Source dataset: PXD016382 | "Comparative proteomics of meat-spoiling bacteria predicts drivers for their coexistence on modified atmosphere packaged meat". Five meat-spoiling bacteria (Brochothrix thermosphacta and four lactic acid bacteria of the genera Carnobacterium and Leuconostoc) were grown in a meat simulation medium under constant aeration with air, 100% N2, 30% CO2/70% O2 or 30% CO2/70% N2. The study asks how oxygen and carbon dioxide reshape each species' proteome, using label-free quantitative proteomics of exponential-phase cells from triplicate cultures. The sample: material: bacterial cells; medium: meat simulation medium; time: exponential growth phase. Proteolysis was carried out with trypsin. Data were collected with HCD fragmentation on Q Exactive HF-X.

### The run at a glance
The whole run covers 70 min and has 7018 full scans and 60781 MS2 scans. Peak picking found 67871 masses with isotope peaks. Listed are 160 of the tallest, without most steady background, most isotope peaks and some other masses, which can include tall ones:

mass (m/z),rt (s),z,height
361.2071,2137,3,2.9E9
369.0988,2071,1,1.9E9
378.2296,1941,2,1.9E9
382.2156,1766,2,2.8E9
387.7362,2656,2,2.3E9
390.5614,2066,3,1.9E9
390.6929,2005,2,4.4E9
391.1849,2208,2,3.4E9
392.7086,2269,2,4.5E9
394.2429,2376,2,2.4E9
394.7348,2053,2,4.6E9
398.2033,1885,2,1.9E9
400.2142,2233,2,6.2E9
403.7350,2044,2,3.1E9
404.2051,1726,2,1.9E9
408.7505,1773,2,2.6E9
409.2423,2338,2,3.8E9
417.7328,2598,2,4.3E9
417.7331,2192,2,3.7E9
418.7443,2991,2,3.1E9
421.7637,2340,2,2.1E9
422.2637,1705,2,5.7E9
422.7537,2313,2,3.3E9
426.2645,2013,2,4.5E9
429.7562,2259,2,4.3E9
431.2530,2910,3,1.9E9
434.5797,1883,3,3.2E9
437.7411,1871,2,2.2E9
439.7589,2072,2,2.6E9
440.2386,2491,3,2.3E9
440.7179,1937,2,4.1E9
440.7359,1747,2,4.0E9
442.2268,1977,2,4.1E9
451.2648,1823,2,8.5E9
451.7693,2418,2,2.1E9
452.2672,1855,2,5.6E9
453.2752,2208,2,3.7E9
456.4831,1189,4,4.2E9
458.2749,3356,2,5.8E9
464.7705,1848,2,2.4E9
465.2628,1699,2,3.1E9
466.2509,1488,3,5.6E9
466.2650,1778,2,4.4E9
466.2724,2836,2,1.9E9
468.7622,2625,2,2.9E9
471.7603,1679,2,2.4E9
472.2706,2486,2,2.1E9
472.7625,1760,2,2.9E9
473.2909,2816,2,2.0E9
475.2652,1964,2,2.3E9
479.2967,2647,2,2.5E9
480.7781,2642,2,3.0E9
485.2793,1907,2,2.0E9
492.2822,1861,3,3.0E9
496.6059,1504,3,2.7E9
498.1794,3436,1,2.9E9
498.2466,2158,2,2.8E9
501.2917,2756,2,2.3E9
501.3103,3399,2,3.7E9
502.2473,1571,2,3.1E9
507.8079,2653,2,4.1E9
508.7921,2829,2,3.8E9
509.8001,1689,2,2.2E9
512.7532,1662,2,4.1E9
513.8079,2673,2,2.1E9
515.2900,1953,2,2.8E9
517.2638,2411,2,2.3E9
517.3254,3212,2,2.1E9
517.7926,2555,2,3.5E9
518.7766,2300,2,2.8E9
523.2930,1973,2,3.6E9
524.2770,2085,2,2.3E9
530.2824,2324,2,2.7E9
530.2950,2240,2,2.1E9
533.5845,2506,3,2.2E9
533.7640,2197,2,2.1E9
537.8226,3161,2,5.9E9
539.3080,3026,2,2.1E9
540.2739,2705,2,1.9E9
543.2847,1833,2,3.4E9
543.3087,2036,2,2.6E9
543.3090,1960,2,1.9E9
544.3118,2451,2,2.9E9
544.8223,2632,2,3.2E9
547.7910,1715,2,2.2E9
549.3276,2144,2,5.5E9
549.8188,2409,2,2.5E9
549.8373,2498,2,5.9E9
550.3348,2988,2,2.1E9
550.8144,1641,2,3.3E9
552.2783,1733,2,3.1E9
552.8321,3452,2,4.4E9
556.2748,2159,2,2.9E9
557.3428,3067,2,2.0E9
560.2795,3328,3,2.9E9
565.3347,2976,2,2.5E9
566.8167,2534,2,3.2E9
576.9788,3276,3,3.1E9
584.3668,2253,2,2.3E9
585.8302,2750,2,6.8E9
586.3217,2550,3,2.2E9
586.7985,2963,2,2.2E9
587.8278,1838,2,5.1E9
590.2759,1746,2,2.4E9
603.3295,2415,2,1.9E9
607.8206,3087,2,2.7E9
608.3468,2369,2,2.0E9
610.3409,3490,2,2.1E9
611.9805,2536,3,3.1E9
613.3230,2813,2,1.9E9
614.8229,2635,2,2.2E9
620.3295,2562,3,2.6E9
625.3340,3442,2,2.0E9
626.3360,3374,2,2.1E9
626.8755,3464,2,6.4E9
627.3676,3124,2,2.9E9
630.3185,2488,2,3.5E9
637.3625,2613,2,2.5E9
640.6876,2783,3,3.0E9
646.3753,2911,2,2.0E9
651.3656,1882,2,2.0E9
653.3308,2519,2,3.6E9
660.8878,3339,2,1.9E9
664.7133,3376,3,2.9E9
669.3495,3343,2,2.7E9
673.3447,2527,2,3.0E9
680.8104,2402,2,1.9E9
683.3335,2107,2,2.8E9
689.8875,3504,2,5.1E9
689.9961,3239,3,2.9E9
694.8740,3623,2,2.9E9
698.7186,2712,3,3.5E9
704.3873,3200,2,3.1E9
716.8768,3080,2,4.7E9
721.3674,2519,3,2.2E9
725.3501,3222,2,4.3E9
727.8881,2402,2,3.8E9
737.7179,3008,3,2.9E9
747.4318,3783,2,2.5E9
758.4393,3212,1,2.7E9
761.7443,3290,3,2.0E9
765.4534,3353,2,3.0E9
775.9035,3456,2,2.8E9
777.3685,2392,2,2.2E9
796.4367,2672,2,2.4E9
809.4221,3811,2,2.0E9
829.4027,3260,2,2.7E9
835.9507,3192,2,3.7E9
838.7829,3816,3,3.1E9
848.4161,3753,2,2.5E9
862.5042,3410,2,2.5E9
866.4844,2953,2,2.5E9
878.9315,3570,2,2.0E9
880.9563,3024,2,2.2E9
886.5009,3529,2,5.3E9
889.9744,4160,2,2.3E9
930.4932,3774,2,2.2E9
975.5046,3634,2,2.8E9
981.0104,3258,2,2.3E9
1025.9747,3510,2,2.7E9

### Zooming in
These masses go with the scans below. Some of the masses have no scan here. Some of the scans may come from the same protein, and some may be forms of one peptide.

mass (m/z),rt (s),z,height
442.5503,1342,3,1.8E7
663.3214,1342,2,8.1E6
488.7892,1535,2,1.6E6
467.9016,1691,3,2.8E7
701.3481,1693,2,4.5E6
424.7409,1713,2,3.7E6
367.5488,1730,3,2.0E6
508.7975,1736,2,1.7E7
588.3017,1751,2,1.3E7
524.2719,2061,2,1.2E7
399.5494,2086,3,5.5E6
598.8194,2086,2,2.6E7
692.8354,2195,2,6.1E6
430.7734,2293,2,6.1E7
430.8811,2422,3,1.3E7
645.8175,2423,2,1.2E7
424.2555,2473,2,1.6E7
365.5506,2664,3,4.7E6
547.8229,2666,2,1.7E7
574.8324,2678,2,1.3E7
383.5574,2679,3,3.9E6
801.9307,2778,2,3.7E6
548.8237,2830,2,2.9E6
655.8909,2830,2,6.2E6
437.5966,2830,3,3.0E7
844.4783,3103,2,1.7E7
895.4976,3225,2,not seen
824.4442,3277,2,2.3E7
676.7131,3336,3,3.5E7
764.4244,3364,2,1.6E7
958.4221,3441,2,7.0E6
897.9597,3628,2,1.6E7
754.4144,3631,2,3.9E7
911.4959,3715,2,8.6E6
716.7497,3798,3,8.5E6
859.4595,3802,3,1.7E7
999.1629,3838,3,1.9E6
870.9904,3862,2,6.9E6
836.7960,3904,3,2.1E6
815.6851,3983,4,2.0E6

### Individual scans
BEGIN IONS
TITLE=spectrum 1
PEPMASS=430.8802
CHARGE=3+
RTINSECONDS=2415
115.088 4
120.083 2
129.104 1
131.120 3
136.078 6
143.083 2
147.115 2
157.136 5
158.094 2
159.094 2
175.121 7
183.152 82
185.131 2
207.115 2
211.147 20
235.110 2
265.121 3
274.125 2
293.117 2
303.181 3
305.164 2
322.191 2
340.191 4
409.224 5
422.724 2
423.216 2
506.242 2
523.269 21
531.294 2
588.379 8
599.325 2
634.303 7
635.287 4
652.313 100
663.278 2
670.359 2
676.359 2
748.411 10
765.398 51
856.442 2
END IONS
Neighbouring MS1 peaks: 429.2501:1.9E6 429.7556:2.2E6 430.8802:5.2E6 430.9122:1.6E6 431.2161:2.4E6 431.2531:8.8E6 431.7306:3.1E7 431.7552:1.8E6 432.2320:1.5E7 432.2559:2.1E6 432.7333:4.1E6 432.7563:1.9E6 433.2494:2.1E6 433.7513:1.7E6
Leading candidate: AAYEWASDLHK [probable, 90%]
Fragment matches:
y1	147.115
y5	599.325
y6	670.359
y7	856.442
b2	143.083
y1-18	129.104
a2	115.088
imm Y	136.078
imm W	159.094

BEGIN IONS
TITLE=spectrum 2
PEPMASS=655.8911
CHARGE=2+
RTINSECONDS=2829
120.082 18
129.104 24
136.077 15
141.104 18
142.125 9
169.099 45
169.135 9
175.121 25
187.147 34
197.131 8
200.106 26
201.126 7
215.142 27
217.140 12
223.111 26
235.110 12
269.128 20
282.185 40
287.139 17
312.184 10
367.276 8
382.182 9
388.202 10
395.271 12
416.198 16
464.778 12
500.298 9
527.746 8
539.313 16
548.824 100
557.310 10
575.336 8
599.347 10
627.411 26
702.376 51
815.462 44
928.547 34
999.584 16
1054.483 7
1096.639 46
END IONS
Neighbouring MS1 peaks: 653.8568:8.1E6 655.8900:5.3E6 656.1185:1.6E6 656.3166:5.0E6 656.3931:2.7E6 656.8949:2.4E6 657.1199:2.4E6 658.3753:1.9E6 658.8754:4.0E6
Leading candidate: ITPALLYNIHR [secure, 99%]
Fragment matches:
y1	175.121
y2	312.184
y4	539.313
y5	702.376
y6	815.462
y7	928.547
y7^2+	464.778
y8^2+	500.298
y9	1096.639
y9^2+	548.824
y10^2+	599.347
b2	215.142
b2-18	197.131
a2	187.147
internal PA-28	141.104
internal PA	169.099
internal PAL	282.185
internal PALL	395.271
imm Y	136.077

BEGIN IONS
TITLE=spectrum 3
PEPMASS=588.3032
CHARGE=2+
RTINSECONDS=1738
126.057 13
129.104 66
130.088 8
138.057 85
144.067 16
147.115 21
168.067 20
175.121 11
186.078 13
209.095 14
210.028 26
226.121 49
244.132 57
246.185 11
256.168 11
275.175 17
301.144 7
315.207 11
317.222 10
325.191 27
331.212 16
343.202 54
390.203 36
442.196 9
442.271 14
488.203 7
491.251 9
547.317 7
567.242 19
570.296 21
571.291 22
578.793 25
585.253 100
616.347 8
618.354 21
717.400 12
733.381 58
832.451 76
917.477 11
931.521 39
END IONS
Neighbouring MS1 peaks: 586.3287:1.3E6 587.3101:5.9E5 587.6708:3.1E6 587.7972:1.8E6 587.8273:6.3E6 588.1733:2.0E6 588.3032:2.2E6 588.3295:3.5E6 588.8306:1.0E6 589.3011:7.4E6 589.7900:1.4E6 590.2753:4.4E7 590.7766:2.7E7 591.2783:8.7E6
Leading candidate: QEAETAELQR picked at isotope +1 [outside chance, 35%]
Fragment matches:
y1	175.121
y5	616.347
y6	717.400
y8	917.477
p-18^2+	578.793

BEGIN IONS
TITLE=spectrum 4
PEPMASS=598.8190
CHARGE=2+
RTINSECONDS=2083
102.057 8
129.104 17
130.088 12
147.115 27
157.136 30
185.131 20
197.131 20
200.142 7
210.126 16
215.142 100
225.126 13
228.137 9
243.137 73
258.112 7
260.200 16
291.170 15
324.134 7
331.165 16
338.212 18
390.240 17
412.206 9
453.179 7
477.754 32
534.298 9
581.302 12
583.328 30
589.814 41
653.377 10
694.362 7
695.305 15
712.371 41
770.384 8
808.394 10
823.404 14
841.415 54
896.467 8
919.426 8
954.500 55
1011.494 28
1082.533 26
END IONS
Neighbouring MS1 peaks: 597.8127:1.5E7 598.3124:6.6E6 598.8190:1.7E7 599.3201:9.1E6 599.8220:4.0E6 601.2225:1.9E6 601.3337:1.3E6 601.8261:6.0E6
Leading candidate: ELLEEGHEIK [secure, 99%]
Fragment matches:
y1	147.115
y2	260.200
y5	583.328
y6	712.371
y7	841.415
y8	954.500
y8^2+	477.754
y9^2+	534.298
b2	243.137
b7	808.394
y1-18	129.104
y1-17	130.088
y6-18	694.362
y7-18	823.404
y7-18^2+	412.206
b2-18	225.126
b3-18	338.212
b8-18	919.426
a1	102.057
a2	215.142
p-18^2+	589.814
internal EGH	324.134
internal EEGH	453.179

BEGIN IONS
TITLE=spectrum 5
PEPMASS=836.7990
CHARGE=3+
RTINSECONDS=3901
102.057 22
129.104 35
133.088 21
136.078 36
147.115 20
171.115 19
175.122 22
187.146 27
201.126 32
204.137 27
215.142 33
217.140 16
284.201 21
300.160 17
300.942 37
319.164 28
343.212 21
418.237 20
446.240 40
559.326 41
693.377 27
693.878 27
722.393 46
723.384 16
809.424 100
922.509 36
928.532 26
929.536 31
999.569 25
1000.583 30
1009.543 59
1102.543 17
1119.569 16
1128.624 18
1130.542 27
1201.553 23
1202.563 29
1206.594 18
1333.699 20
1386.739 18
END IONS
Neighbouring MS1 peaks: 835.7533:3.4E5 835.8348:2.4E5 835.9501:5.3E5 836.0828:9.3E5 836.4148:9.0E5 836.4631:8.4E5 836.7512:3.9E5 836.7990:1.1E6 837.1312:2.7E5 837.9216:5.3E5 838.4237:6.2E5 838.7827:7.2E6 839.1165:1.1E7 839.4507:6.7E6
Leading candidate: LGISTIKWELEDLSLSYLNQGK picked at isotope +1 [secure, 99%]
Fragment matches:
y1	147.115
y2	204.137
y4	446.240
y5	559.326
y6	722.393
y7	809.424
y8	922.509
y9	1009.543
b2	171.115
b3	284.201
b12^2+	693.377
y1-18	129.104
internal TI-28	187.146
internal IS	201.126
internal TI	215.142
imm E	102.057
imm Y	136.078
b12^2+ 13C	693.878

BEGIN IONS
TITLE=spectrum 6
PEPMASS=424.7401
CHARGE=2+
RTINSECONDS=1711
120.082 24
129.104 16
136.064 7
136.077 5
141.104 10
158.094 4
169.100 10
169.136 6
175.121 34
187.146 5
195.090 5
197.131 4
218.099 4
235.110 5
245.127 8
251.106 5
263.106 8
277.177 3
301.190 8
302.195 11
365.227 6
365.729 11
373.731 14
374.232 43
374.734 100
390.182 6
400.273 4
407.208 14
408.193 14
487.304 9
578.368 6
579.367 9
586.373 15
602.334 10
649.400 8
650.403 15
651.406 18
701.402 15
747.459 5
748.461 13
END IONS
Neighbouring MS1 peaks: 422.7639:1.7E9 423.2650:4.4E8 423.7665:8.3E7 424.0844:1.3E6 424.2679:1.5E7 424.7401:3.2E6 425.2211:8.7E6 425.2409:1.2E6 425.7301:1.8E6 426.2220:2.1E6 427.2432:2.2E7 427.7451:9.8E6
Leading candidate: FDVSRPK [favoured, 75%]; else FDVVNVR [outside chance, 25%]
Different peptides fit this precursor.
Fragment matches (top candidate):
y3	400.273
y4	487.304
y5	586.373
y6	701.402
b2	263.106
y1-18	129.104
a2	235.110
imm F	120.082

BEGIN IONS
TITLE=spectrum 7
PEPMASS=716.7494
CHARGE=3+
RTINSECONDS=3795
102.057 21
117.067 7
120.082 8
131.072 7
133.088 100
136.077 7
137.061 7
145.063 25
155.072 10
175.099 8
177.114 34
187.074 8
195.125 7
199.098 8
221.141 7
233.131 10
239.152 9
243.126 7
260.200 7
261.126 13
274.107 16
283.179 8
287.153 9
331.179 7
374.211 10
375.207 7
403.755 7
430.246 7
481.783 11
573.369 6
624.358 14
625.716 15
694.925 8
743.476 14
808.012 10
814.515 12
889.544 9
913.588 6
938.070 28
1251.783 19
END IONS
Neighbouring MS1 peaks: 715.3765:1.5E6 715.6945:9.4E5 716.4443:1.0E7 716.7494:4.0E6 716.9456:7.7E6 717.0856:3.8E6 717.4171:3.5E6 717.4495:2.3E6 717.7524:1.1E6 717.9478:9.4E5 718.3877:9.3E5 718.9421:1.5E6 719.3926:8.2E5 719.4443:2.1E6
Leading candidate: SGEPYIIHPIQVAGILAELK [secure, 99%]
Fragment matches:
y2	260.200
y3^2+	195.125
y5	573.369
y7	743.476
y8	814.515
y9	913.588
y12	1251.783
y13^2+	694.925
y15^2+	808.012
y16^2+	889.544
y17^2+	938.070
y17^3+	625.716
b2	145.063
b3	274.107
a2	117.067
internal PYI	374.211
internal PYIIH	624.358
imm E	102.057
imm Y	136.077

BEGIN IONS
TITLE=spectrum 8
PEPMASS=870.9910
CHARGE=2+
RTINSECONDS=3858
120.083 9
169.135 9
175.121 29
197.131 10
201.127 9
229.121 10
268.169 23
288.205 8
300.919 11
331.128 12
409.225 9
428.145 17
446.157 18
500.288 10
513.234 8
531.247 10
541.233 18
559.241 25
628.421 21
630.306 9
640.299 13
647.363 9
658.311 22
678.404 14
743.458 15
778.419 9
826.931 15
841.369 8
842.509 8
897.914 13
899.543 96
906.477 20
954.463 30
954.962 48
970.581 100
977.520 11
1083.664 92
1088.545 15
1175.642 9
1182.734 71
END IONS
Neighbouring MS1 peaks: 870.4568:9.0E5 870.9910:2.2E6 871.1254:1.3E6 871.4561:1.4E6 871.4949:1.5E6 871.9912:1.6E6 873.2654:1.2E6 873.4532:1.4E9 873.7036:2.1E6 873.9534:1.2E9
Leading candidate: GSADDIVIAGVDNLLIR [secure, 99%]
Fragment matches:
y1	175.121
y2	288.205
y5	628.421
y8	899.543
y9	970.581
y10	1083.664
y11	1182.734
b4	331.128
b5	446.157
b6	559.241
b7	658.311
b5-18	428.145
b6-18	541.233
b7-18	640.299
a6	531.247
internal DI-28	201.127
internal DI	229.121

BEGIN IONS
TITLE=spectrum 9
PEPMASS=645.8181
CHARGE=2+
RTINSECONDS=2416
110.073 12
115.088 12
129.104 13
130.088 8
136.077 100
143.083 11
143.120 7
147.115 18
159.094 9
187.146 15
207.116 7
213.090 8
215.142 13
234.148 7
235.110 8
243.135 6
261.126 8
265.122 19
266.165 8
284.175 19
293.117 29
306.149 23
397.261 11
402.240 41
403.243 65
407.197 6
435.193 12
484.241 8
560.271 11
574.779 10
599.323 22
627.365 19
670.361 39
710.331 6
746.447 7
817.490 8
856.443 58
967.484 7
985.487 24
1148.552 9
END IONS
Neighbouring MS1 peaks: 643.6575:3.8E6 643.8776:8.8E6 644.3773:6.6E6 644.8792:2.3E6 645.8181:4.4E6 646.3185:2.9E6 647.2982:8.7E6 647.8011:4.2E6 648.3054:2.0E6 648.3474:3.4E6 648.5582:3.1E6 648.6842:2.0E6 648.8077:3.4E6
The same neutral mass as scan 1, at another charge and at about the same time. Recurring here: that scan's b2, y1, y5, y6 and y7.
Leading candidate: AAYEWASDLHK [secure, 99%]
Fragment matches:
y1	147.115
y2	284.175
y3	397.261
y5	599.323
y6	670.361
y7	856.443
y8	985.487
y9	1148.552
y9^2+	574.779
b2	143.083
b3	306.149
b4	435.193
y1-18	129.104
y1-17	130.088
y2-18	266.165
y8-18	967.484
y8-18^2+	484.241
a2	115.088
a4	407.197
internal AY-28	207.116
internal AY	235.110
internal YE-28	265.122
internal YE	293.117
imm H	110.073
imm Y	136.077
imm W	159.094

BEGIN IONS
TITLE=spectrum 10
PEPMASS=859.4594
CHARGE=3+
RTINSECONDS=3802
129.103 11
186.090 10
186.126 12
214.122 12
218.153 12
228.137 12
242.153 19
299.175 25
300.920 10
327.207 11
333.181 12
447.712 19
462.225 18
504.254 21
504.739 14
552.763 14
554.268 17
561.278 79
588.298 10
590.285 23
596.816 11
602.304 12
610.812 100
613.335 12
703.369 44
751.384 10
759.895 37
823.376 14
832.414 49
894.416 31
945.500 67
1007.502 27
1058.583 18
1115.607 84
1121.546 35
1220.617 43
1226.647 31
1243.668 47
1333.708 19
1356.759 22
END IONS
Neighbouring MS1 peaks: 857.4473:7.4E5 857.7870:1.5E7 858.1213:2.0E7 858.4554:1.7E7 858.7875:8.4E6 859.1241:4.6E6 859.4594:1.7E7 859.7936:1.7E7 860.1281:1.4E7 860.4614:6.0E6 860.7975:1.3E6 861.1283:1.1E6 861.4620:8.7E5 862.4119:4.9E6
Leading candidate: INDHSQQALNVIQGILELQEDAK [secure, 99%]
Fragment matches:
y2	218.153
y3	333.181
y4	462.225
y5	590.285
y6	703.369
y7	832.414
y8	945.500
y9	1058.583
y10	1115.607
y11	1243.668
y12	1356.759
b2	228.137
b7	823.376
b8	894.416
b8^2+	447.712
b9	1007.502
b9^2+	504.254
b10	1121.546
b10^2+	561.278
b11	1220.617
b11^2+	610.812
b12	1333.708
b14^2+	759.895
y1-18	129.103
y11-17	1226.647
y11-18^2+	613.335
b10-17^2+	552.763
b11-17^2+	602.304
b14-17^2+	751.384
internal QG	186.090
internal NV-28	186.126
internal NV	214.122
internal IQ	242.153
internal ALN	299.175
internal LNV	327.207

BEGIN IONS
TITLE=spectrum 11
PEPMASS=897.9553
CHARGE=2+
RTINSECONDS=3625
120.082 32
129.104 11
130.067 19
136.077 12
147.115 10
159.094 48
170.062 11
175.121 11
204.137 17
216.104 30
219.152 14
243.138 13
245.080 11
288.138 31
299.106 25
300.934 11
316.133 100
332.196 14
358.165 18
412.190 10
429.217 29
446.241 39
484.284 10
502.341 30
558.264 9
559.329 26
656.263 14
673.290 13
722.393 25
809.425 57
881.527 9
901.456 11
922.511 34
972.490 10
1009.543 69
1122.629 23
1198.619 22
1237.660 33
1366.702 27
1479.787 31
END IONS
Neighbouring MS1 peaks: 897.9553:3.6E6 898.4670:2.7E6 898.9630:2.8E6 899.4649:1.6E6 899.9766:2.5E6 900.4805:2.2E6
Leading candidate: WELEDLSLSYLNQGK [probable, 90%]
Fragment matches:
y1	147.115
y2	204.137
y3	332.196
y4	446.241
y5	559.329
y6	722.393
y7	809.425
y8	922.511
y9	1009.543
y10	1122.629
y11	1237.660
y12	1366.702
y13	1479.787
b2	316.133
b3	429.217
b4	558.264
b5	673.290
y1-18	129.104
a2	288.138
internal EL	243.138
internal ED	245.080
internal LED	358.165
imm Y	136.077
imm W	159.094

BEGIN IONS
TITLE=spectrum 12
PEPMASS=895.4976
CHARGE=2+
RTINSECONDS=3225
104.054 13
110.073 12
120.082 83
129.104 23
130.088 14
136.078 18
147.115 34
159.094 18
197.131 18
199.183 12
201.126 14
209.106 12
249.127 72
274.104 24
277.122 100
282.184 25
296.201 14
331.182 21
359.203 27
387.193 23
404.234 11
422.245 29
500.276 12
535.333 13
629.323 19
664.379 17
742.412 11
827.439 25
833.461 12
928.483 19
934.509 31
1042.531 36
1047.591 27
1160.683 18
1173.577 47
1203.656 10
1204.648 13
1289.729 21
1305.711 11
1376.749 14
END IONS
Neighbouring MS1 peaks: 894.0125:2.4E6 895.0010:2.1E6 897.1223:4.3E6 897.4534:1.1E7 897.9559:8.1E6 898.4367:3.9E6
Leading candidate: TGDIIEIITSTSAKPSR picked at isotope +1 [secure, 99%]
Fragment matches:
y3	359.203
y8	833.461
y9	934.509
y10	1047.591
y11	1160.683
y12	1289.729
b3	274.104
b4	387.193
b5	500.276
b6	629.323
b7	742.412

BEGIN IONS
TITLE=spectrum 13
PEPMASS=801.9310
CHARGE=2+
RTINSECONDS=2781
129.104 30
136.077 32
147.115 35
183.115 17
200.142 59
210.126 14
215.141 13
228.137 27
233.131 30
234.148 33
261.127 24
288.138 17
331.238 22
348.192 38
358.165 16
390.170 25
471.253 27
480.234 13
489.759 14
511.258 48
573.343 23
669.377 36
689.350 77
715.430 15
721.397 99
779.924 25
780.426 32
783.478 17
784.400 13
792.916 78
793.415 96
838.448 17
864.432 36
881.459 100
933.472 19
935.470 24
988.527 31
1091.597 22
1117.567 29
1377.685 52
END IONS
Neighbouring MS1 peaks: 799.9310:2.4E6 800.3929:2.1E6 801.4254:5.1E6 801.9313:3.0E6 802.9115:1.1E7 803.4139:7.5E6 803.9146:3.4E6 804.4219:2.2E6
Leading candidate: unidentified

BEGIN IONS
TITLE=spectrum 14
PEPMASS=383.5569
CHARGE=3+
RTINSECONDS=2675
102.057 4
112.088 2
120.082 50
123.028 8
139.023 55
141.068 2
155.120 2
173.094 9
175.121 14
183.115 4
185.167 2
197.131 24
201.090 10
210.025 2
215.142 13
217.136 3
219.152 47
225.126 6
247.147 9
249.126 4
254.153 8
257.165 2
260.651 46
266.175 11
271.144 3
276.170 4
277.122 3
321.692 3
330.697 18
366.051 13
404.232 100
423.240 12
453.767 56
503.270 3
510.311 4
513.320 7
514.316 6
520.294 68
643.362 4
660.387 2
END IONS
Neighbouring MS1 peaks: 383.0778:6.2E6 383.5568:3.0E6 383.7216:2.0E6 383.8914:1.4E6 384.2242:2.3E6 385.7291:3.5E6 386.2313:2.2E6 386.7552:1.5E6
Leading candidate: ELVFESLRR [secure, 99%]
Fragment matches:
y1	175.121
y4^2+	266.175
y5	660.387
y5^2+	330.697
y6^2+	404.232
y7^2+	453.767
y8^2+	510.311
y4-17	514.316
y5-17	643.362
y5-18^2+	321.692
b2-18	225.126
a1	102.057
a2	215.142
internal VF-28	219.152
internal VF	247.147
internal FE-28	249.126
internal FE	277.122
imm R-17	112.088
imm F	120.082

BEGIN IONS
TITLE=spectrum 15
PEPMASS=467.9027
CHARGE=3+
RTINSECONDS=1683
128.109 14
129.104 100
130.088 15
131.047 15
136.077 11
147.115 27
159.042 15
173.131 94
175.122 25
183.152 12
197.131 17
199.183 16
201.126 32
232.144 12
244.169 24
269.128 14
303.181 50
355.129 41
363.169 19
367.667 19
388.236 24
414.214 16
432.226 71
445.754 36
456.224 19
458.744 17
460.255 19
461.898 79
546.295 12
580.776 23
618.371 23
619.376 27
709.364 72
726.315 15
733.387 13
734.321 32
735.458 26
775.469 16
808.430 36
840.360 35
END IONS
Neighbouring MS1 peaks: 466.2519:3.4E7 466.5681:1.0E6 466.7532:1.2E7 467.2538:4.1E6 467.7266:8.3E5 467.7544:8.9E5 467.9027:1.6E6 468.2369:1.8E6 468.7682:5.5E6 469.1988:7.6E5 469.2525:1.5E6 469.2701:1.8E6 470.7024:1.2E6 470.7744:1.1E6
Leading candidate: QLDRDDNIEAGR [probable, 90%]
Fragment matches:
y1	175.122
y2	232.144
y3	303.181
y4	432.226
y10^2+	580.776
y4-18	414.214
b6-17	726.315
b6-18^2+	363.169
b7-17	840.360
p-18^3+	461.898

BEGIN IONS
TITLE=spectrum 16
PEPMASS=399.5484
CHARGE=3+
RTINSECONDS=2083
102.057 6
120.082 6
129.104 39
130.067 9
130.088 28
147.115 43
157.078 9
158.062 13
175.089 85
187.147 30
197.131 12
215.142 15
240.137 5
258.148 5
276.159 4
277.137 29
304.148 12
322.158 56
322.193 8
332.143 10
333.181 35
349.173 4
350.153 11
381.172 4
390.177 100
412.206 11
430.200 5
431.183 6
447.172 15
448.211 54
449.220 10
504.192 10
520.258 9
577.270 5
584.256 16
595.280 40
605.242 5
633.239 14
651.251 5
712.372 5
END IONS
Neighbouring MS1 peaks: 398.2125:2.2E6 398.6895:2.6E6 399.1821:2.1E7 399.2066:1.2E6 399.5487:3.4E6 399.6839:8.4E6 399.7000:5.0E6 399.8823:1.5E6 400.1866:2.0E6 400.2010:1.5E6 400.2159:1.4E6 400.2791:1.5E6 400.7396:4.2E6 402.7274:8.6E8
Leading candidate: ELLEEGHEIK [uncertain, 60%]
Fragment matches:
y1	147.115
y6	712.372
y1-17	130.088
y7-18^2+	412.206
a1	102.057
a2	215.142

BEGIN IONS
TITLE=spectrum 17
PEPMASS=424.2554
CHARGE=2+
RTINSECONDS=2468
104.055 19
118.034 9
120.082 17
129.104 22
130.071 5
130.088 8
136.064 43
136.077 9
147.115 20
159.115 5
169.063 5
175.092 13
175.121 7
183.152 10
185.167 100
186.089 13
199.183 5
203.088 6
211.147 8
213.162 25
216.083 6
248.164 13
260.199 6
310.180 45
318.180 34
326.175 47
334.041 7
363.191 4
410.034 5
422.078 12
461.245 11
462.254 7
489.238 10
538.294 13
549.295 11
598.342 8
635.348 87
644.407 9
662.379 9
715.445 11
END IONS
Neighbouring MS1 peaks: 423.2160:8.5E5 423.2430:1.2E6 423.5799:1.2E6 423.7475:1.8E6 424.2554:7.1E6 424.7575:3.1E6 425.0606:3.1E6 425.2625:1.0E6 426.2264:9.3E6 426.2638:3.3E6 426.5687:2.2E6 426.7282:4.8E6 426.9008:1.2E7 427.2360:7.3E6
Leading candidate: IVPLDYK [uncertain, 50%]
Fragment matches:
y1	147.115
y2	310.180
y4	538.294
y5	635.348
y5^2+	318.180
b2	213.162
y1-18	129.104
y1-17	130.088
a2	185.167
internal PL-28	183.152
internal PL	211.147
internal PLD	326.175
internal PLDY	489.238
imm Y	136.077

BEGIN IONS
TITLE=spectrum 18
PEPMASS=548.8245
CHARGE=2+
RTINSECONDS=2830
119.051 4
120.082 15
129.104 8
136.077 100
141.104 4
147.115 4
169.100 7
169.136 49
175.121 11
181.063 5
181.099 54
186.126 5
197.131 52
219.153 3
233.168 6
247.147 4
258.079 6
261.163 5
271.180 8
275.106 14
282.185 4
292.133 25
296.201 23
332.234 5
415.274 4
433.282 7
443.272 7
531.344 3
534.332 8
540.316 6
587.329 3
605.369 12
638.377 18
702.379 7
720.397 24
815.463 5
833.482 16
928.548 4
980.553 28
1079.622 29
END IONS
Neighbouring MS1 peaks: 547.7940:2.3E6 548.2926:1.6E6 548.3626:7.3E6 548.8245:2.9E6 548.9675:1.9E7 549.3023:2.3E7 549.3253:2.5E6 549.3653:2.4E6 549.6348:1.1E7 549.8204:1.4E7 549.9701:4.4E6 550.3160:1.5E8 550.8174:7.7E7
Relative to scan 2, this peptide measures about 214.13 Da lighter. The two peak together, so the shorter may have broken off the longer in the ion source. Recurring here: scan 2's y1, y5, y6 and y7.
Leading candidate: PALLYNIHR [uncertain, 55%]
Fragment matches:
y1	175.121
y5	702.379
y6	815.463
y7	928.548
b2	169.100
b3	282.185
a2	141.104
p-17^2+	540.316
imm Y	136.077

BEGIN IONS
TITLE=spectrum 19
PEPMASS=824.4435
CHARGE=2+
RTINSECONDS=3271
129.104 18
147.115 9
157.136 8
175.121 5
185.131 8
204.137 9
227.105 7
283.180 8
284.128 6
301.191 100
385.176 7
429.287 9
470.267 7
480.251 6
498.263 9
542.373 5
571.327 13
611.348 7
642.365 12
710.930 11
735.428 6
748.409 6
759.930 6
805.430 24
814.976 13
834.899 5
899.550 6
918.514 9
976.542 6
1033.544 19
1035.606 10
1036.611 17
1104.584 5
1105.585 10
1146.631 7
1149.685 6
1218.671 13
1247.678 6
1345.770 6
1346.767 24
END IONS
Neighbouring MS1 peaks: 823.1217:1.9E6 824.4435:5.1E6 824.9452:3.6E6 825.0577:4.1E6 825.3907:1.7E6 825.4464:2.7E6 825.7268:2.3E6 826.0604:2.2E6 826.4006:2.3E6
Leading candidate: IASETLDIYAPLADR [secure, 99%]
Fragment matches:
y1	175.121
y5	571.327
y6	642.365
y7	805.430
y8	918.514
y9	1033.544
y10	1146.631
y11	1247.678
b2	185.131
a2	157.136

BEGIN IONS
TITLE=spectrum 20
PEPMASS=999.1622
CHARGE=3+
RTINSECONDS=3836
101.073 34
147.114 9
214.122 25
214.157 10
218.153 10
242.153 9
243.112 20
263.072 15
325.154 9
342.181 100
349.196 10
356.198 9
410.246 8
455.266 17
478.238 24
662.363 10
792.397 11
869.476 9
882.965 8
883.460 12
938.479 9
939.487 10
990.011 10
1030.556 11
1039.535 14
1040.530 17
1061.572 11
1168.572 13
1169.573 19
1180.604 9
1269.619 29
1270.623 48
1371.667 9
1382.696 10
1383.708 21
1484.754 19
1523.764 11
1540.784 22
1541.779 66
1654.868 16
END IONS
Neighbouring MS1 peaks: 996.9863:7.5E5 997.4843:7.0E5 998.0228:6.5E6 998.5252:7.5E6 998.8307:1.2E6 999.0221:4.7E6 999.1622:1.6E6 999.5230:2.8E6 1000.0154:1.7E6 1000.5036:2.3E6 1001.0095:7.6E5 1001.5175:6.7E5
Leading candidate: not identified

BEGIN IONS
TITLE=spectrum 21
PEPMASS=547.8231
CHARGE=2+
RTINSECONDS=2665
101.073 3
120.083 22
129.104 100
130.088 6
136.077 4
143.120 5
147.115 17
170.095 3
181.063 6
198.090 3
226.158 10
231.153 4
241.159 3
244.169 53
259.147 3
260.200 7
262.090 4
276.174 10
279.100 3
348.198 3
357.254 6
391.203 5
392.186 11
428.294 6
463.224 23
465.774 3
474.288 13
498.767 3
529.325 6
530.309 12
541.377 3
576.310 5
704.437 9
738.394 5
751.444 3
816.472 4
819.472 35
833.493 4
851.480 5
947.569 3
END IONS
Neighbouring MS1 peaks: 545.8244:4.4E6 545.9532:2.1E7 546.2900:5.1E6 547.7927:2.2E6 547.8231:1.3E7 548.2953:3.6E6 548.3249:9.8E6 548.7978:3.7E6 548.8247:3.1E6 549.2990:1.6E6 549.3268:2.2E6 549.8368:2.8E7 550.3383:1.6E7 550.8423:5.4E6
Leading candidate: FKDYIALPK [secure, 99%]
Fragment matches:
y1	147.115
y2	244.169
y3	357.254
y4	428.294
y5	541.377
y6	704.437
y7	819.472
y8	947.569
y8^2+	474.288
b2	276.174
b3	391.203
b6	738.394
b7	851.480
y1-18	129.104
y1-17	130.088
y2-18	226.158
y8-17^2+	465.774
b2-17	259.147
internal DY	279.100
internal YIA	348.198
internal DYI	392.186
internal DYIA	463.224
imm F	120.083
imm Y	136.077

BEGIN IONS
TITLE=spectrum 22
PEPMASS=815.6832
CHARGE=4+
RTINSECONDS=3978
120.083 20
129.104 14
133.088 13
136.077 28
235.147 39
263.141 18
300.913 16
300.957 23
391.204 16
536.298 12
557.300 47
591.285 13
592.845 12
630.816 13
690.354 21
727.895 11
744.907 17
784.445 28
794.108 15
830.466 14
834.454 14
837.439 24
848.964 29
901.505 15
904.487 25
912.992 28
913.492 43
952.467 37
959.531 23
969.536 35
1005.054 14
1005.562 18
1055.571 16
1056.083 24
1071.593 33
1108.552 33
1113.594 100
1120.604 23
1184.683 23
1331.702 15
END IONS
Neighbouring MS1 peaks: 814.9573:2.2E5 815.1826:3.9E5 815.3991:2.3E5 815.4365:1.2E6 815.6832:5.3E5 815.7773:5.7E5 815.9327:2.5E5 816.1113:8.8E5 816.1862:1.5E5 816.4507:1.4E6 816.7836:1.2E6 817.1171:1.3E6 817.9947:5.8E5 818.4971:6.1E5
Leading candidate: YVQEAVSEIETAIQELELQHIDVYGRPK picked at isotope +2 [probable, 90%]
Fragment matches:
y7	834.454
y12^2+	727.895
y13^2+	784.445
y14^2+	848.964
y15^2+	912.992
y16^2+	969.536
y17^2+	1005.054
y18^2+	1055.571
y24^3+	913.492
b2	263.141
b3	391.204
b5	591.285
b6	690.354
y1-18	129.104
y15-17^2+	904.487
a2	235.147
imm Y	136.077
y17^2+ 13C	1005.562

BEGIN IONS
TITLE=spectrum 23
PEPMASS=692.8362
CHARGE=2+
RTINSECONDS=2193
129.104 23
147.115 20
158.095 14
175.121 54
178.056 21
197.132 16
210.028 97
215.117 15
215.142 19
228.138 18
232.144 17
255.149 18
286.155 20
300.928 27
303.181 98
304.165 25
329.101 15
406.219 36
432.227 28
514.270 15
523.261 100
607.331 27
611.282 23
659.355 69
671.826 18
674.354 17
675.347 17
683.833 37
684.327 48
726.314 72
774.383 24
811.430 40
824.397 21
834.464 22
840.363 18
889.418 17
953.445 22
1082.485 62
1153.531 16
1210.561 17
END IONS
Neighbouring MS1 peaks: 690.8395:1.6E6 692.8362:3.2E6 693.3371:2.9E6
Relative to scan 15, the neutral mass is about 17.03 Da lighter. Recurring here: scan 15's y1, y2, y3 and y4.
Leading candidate: (-17.03)-QLDRDDNIEAGR [secure, 99%]
Fragment matches:
y1	175.121
y2	232.144
y3	303.181
y4	432.227
y6	659.355
y7	774.383
y8	889.418
y9^2+	523.261
b5	611.282
b6	726.314
b7	840.363
b8	953.445
b9	1082.485
b10	1153.531
b11	1210.561
y1-17	158.095
y2-17	215.117
y3-17	286.155
a2	197.132
p-18^2+	683.833
p-17^2+	684.327
internal NI	228.138

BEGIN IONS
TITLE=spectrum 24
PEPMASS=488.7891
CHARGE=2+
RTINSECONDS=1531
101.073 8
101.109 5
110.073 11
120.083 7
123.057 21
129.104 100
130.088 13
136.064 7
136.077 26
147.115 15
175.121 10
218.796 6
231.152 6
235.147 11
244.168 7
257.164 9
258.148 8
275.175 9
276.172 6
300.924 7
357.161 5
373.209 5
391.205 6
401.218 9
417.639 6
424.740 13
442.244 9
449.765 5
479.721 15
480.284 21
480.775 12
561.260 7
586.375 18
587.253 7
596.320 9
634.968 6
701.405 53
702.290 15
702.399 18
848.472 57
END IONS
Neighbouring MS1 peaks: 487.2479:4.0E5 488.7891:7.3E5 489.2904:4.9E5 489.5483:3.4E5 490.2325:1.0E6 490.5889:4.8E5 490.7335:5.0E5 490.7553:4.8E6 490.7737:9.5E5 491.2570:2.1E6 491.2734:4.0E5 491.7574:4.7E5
Leading candidate: KFDVSRPK [secure, 99%]
Fragment matches:
y1	147.115
y2	244.168
y5	586.375
y6	701.405
y7	848.472
y7^2+	424.740
b2	276.172
b3	391.205
y1-18	129.104
y1-17	130.088
y4-18^2+	235.147
a1	101.109
imm F	120.083

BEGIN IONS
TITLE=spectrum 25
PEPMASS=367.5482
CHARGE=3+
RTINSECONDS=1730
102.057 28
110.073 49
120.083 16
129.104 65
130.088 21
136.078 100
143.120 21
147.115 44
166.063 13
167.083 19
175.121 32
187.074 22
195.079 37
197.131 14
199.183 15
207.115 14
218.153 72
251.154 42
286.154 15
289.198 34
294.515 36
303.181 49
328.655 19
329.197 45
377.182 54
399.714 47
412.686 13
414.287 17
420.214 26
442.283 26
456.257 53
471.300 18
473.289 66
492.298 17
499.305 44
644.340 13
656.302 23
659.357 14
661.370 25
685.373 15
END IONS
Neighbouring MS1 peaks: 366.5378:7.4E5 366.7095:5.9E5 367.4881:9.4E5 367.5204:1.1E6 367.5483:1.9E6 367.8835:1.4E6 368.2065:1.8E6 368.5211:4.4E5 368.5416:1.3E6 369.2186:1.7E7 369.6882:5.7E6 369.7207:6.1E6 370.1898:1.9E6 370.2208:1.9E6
Leading candidate: RATLGEGIQR [secure, 99%]
Fragment matches:
y1	175.121
y2	303.181
y4	473.289
y6	659.357
b3	329.197
b4	442.283
b5	499.305
b7	685.373
y2-17	286.154
a4	414.287
imm E	102.057

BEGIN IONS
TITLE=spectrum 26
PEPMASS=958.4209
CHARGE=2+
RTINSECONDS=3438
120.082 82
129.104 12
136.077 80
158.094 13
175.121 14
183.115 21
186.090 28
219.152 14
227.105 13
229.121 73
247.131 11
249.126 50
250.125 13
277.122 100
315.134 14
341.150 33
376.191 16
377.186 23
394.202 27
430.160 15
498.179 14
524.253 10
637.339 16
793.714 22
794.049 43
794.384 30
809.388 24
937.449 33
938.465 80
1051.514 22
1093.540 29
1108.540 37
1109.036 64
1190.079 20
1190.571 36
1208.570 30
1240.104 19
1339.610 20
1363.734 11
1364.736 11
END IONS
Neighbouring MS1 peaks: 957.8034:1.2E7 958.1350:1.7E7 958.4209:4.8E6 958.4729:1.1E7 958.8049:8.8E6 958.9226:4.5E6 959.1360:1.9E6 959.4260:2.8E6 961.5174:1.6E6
Leading candidate: NAEDFMDGVQGDLFSDR [secure, 99%]
Fragment matches:
y1	175.121
y3	377.186
y4	524.253
y5	637.339
y7	809.388
y8	937.449
y10	1093.540
y11	1208.570
y12	1339.610
b2	186.090
b3	315.134
b4	430.160
a2	158.094
internal DLF	376.191
imm F	120.082

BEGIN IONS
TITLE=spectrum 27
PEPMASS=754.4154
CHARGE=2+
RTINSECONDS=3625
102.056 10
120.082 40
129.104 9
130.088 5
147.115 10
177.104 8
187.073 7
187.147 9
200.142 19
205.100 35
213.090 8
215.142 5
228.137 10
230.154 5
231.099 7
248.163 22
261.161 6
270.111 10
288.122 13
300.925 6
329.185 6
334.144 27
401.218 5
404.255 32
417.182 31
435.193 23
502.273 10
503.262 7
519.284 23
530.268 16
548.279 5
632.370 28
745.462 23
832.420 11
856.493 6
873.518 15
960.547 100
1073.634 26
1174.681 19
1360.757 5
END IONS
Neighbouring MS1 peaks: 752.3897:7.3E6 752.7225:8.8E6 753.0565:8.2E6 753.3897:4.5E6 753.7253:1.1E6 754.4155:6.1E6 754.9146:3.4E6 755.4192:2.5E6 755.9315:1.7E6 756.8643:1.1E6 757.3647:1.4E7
Leading candidate: FGETISQIIDGVTK [secure, 99%]
Fragment matches:
y1	147.115
y2	248.163
y4	404.255
y5	519.284
y6	632.370
y7	745.462
y8	873.518
y9	960.547
y10	1073.634
y11	1174.681
y13	1360.757
b2	205.100
b3	334.144
b4	435.193
b5	548.279
y1-18	129.104
y1-17	130.088
y2-18	230.154
y8-17	856.493
b4-18	417.182
b5-18	530.268
a2	177.104
internal GE	187.073
internal TI-28	187.147
internal ET-18	213.090
internal TI	215.142
internal ET	231.099
internal GET-18	270.111
internal GET	288.122
internal ISQ	329.185
imm E	102.056
imm F	120.082

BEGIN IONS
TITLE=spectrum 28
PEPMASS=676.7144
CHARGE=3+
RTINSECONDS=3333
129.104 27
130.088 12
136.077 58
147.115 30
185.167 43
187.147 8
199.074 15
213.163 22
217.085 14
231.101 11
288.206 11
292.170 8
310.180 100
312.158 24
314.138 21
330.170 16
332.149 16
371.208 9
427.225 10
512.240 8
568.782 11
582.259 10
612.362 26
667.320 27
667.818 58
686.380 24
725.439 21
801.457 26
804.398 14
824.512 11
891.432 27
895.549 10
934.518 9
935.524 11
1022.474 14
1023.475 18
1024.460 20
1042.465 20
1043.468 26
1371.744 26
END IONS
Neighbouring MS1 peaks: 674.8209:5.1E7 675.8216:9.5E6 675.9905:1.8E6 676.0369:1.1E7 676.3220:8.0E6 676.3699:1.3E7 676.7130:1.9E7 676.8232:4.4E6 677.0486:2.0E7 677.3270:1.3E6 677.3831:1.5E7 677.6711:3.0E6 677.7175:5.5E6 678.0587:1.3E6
Leading candidate: VLTETIPDTYAVLGAIHSK [probable, 90%]
Fragment matches:
y1	147.115
y3	371.208
y7	725.439
y8	824.512
y9	895.549
y13	1371.744
y13^2+	686.380
b2	213.163
y1-18	129.104
y1-17	130.088
a2	185.167
internal PDT	314.138
internal TET	332.149
internal TIPD	427.225
imm Y	136.077

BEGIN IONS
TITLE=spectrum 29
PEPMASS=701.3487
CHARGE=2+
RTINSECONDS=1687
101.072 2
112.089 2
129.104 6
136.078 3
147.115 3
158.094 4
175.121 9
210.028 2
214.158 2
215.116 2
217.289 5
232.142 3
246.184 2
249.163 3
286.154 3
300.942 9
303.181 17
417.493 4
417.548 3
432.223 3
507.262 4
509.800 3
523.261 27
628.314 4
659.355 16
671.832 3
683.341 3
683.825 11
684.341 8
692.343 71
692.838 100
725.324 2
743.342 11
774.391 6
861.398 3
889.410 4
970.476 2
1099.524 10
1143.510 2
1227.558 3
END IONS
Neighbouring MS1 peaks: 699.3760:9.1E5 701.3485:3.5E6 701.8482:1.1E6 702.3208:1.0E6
Same neutral mass as scan 15, in a different charge state and at about the same time. The peaks in common include scan 15's y1, y2, y3 and y4.
Leading candidate: QLDRDDNIEAGR [secure, 99%]
Fragment matches:
y1	175.121
y2	232.142
y3	303.181
y4	432.223
y6	659.355
y7	774.391
y8	889.410
y9^2+	523.261
b5	628.314
b6	743.342
b8	970.476
b9	1099.524
y1-17	158.094
y2-17	215.116
y3-17	286.154
y10-17	1143.510
b6-18	725.324
a1	101.072
a2	214.158
p-18^2+	692.343
p-17^2+	692.838
imm R-17	112.089

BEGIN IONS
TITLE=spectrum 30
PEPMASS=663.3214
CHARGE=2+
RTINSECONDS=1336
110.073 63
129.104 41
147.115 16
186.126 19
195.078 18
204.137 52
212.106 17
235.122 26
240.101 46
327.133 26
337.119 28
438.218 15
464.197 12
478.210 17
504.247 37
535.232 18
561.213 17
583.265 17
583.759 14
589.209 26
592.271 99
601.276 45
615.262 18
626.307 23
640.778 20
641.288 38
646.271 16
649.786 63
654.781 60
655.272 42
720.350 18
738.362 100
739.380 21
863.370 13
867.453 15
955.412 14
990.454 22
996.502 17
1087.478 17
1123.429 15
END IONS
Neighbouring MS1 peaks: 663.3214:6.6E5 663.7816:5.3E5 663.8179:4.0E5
Leading candidate: NSQEQLAENHR [probable, 90%]
Fragment matches:
y5	626.307
y6	739.380
y7	867.453
y8	996.502
imm H	110.073

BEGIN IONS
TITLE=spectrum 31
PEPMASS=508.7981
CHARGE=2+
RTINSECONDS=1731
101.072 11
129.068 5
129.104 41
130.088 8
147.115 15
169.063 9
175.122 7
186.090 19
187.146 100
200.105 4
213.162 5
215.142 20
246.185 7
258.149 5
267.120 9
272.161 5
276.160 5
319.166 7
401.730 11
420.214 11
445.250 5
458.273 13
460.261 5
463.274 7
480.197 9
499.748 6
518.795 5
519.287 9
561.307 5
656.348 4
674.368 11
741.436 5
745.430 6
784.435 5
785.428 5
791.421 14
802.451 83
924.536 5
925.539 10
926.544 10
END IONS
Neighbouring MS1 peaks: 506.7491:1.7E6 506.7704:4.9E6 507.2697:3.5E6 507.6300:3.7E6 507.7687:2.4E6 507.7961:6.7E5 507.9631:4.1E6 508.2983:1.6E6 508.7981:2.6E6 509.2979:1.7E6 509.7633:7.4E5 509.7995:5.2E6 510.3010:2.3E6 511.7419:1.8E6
Leading candidate: TLGALREEK [secure, 99%]
Fragment matches:
y1	147.115
y2	276.160
y4	561.307
y6	745.430
y7	802.451
y7^2+	401.730
y8^2+	458.273
b2	215.142
b3	272.161
b7	741.436
y1-18	129.104
y1-17	130.088
y2-18	258.149
y7-18	784.435
y7-17	785.428
a2	187.146
internal GA-28	101.072
internal GA	129.068

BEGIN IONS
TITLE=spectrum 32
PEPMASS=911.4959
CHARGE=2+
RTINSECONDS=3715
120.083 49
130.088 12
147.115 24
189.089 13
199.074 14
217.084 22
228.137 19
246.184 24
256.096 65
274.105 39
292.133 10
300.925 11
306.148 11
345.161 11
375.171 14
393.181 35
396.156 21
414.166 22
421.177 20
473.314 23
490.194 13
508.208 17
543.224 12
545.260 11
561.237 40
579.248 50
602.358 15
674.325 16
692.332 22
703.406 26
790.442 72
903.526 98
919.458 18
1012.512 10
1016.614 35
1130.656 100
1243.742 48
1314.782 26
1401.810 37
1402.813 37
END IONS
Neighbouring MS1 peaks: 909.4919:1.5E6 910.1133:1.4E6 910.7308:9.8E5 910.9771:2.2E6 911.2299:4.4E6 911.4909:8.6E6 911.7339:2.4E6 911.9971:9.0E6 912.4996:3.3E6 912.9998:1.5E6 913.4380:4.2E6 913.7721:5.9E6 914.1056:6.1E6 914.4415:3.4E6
Leading candidate: DTGFSAINILSTENLVK [secure, 99%]
Fragment matches:
y1	147.115
y2	246.184
y4	473.314
y5	602.358
y6	703.406
y7	790.442
y8	903.526
y9	1016.614
y10	1130.656
y11	1243.742
y12	1314.782
y13	1401.810
b2	217.084
b3	274.105
b4	421.177
b5	508.208
b6	579.248
b7	692.332
b9	919.458
y1-17	130.088
b2-18	199.074
b3-18	256.096
b6-18	561.237
b7-18	674.325
a2	189.089
a4	393.181
internal IN	228.137
internal GFS	292.133
internal TGF	306.148
imm F	120.083
y13 13C	1402.813

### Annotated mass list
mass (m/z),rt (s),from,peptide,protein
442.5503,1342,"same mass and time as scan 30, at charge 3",NSQEQLAENHR,GTP diphosphokinase (A0AB35FWK3)
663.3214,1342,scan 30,NSQEQLAENHR,GTP diphosphokinase (A0AB35FWK3)
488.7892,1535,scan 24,KFDVSRPK,Insulinase family protein (A0AB35FYA7)
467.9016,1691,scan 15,QLDRDDNIEAGR,GTP diphosphokinase (A0AB35FWK3)
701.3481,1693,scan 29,QLDRDDNIEAGR,GTP diphosphokinase (A0AB35FWK3)
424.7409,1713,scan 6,FDVSRPK (uncertain),"Insulinase family protein (A0AB35FYA7), if the peptide is right"
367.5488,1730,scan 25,RATLGEGIQR,Insulinase family protein (A0AB35FYA7)
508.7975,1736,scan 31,TLGALREEK,GTP diphosphokinase (A0AB35FWK3)
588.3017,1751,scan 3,QEAETAELQR picked at isotope +1 (only a guess),"GTP diphosphokinase (A0AB35FWK3), if the peptide is right"
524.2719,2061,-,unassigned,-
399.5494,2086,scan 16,ELLEEGHEIK (uncertain),"GTP diphosphokinase (A0AB35FWK3), if the peptide is right"
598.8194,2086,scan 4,ELLEEGHEIK,GTP diphosphokinase (A0AB35FWK3)
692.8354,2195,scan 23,(-17.03)-QLDRDDNIEAGR,GTP diphosphokinase (A0AB35FWK3)
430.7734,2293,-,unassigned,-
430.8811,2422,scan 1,AAYEWASDLHK,GTP diphosphokinase (A0AB35FWK3)
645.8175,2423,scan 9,AAYEWASDLHK,GTP diphosphokinase (A0AB35FWK3)
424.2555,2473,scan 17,IVPLDYK (uncertain),"GTP diphosphokinase (A0AB35FWK3), if the peptide is right"
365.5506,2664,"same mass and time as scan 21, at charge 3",FKDYIALPK,GTP diphosphokinase (A0AB35FWK3)
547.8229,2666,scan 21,FKDYIALPK,GTP diphosphokinase (A0AB35FWK3)
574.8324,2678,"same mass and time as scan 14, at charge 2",ELVFESLRR,Insulinase family protein (A0AB35FYA7)
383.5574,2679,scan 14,ELVFESLRR,Insulinase family protein (A0AB35FYA7)
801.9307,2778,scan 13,unassigned,-
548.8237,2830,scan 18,PALLYNIHR (uncertain),"Insulinase family protein (A0AB35FYA7), if the peptide is right"
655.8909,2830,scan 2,ITPALLYNIHR,Insulinase family protein (A0AB35FYA7)
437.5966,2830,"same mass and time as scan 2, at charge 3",ITPALLYNIHR,Insulinase family protein (A0AB35FYA7)
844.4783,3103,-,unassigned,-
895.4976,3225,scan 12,TGDIIEIITSTSAKPSR picked at isotope +1,GTP diphosphokinase (A0AB35FWK3)
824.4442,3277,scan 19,IASETLDIYAPLADR,GTP diphosphokinase (A0AB35FWK3)
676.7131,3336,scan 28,VLTETIPDTYAVLGAIHSK,GTP diphosphokinase (A0AB35FWK3)
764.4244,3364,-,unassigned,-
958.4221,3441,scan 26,NAEDFMDGVQGDLFSDR,GTP diphosphokinase (A0AB35FWK3)
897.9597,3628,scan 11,WELEDLSLSYLNQGK,GTP diphosphokinase (A0AB35FWK3)
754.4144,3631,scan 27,FGETISQIIDGVTK,GTP diphosphokinase (A0AB35FWK3)
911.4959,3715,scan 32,DTGFSAINILSTENLVK,GTP diphosphokinase (A0AB35FWK3)
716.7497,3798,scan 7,SGEPYIIHPIQVAGILAELK,GTP diphosphokinase (A0AB35FWK3)
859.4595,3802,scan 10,INDHSQQALNVIQGILELQEDAK,GTP diphosphokinase (A0AB35FWK3)
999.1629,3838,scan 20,unassigned,-
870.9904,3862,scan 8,GSADDIVIAGVDNLLIR,GTP diphosphokinase (A0AB35FWK3)
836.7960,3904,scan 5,LGISTIKWELEDLSLSYLNQGK picked at isotope +1,GTP diphosphokinase (A0AB35FWK3)
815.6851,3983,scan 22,YVQEAVSEIETAIQELELQHIDVYGRPK picked at isotope +2,GTP diphosphokinase (A0AB35FWK3)

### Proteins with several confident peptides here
- Scans 1, 4, 5, 7, 8, 9, 10, 11, 12, 15, 19, 21, 22, 23, 26, 27, 28, 29, 30, 31 and 32: 18 peptides of GTP diphosphokinase (KII88_00940, A0AB35FWK3). These scans cover residues 30-40, 46-65, 94-107, 115-125, 151-159, 163-199, 217-244, 271-289, 297-305, 359-398, 450-466, 487-498, 507-523, 573-582 and 594-610 of its 745 residues. Scans 3, 16 and 17 may belong here too.
- Scans 2, 14, 24 and 25: 4 peptides of Insulinase family protein (KII88_03210, A0AB35FYA7). These scans cover residues 181-191, 248-255 and 351-368 of its 423 residues. Scans 6 and 18 may belong here too.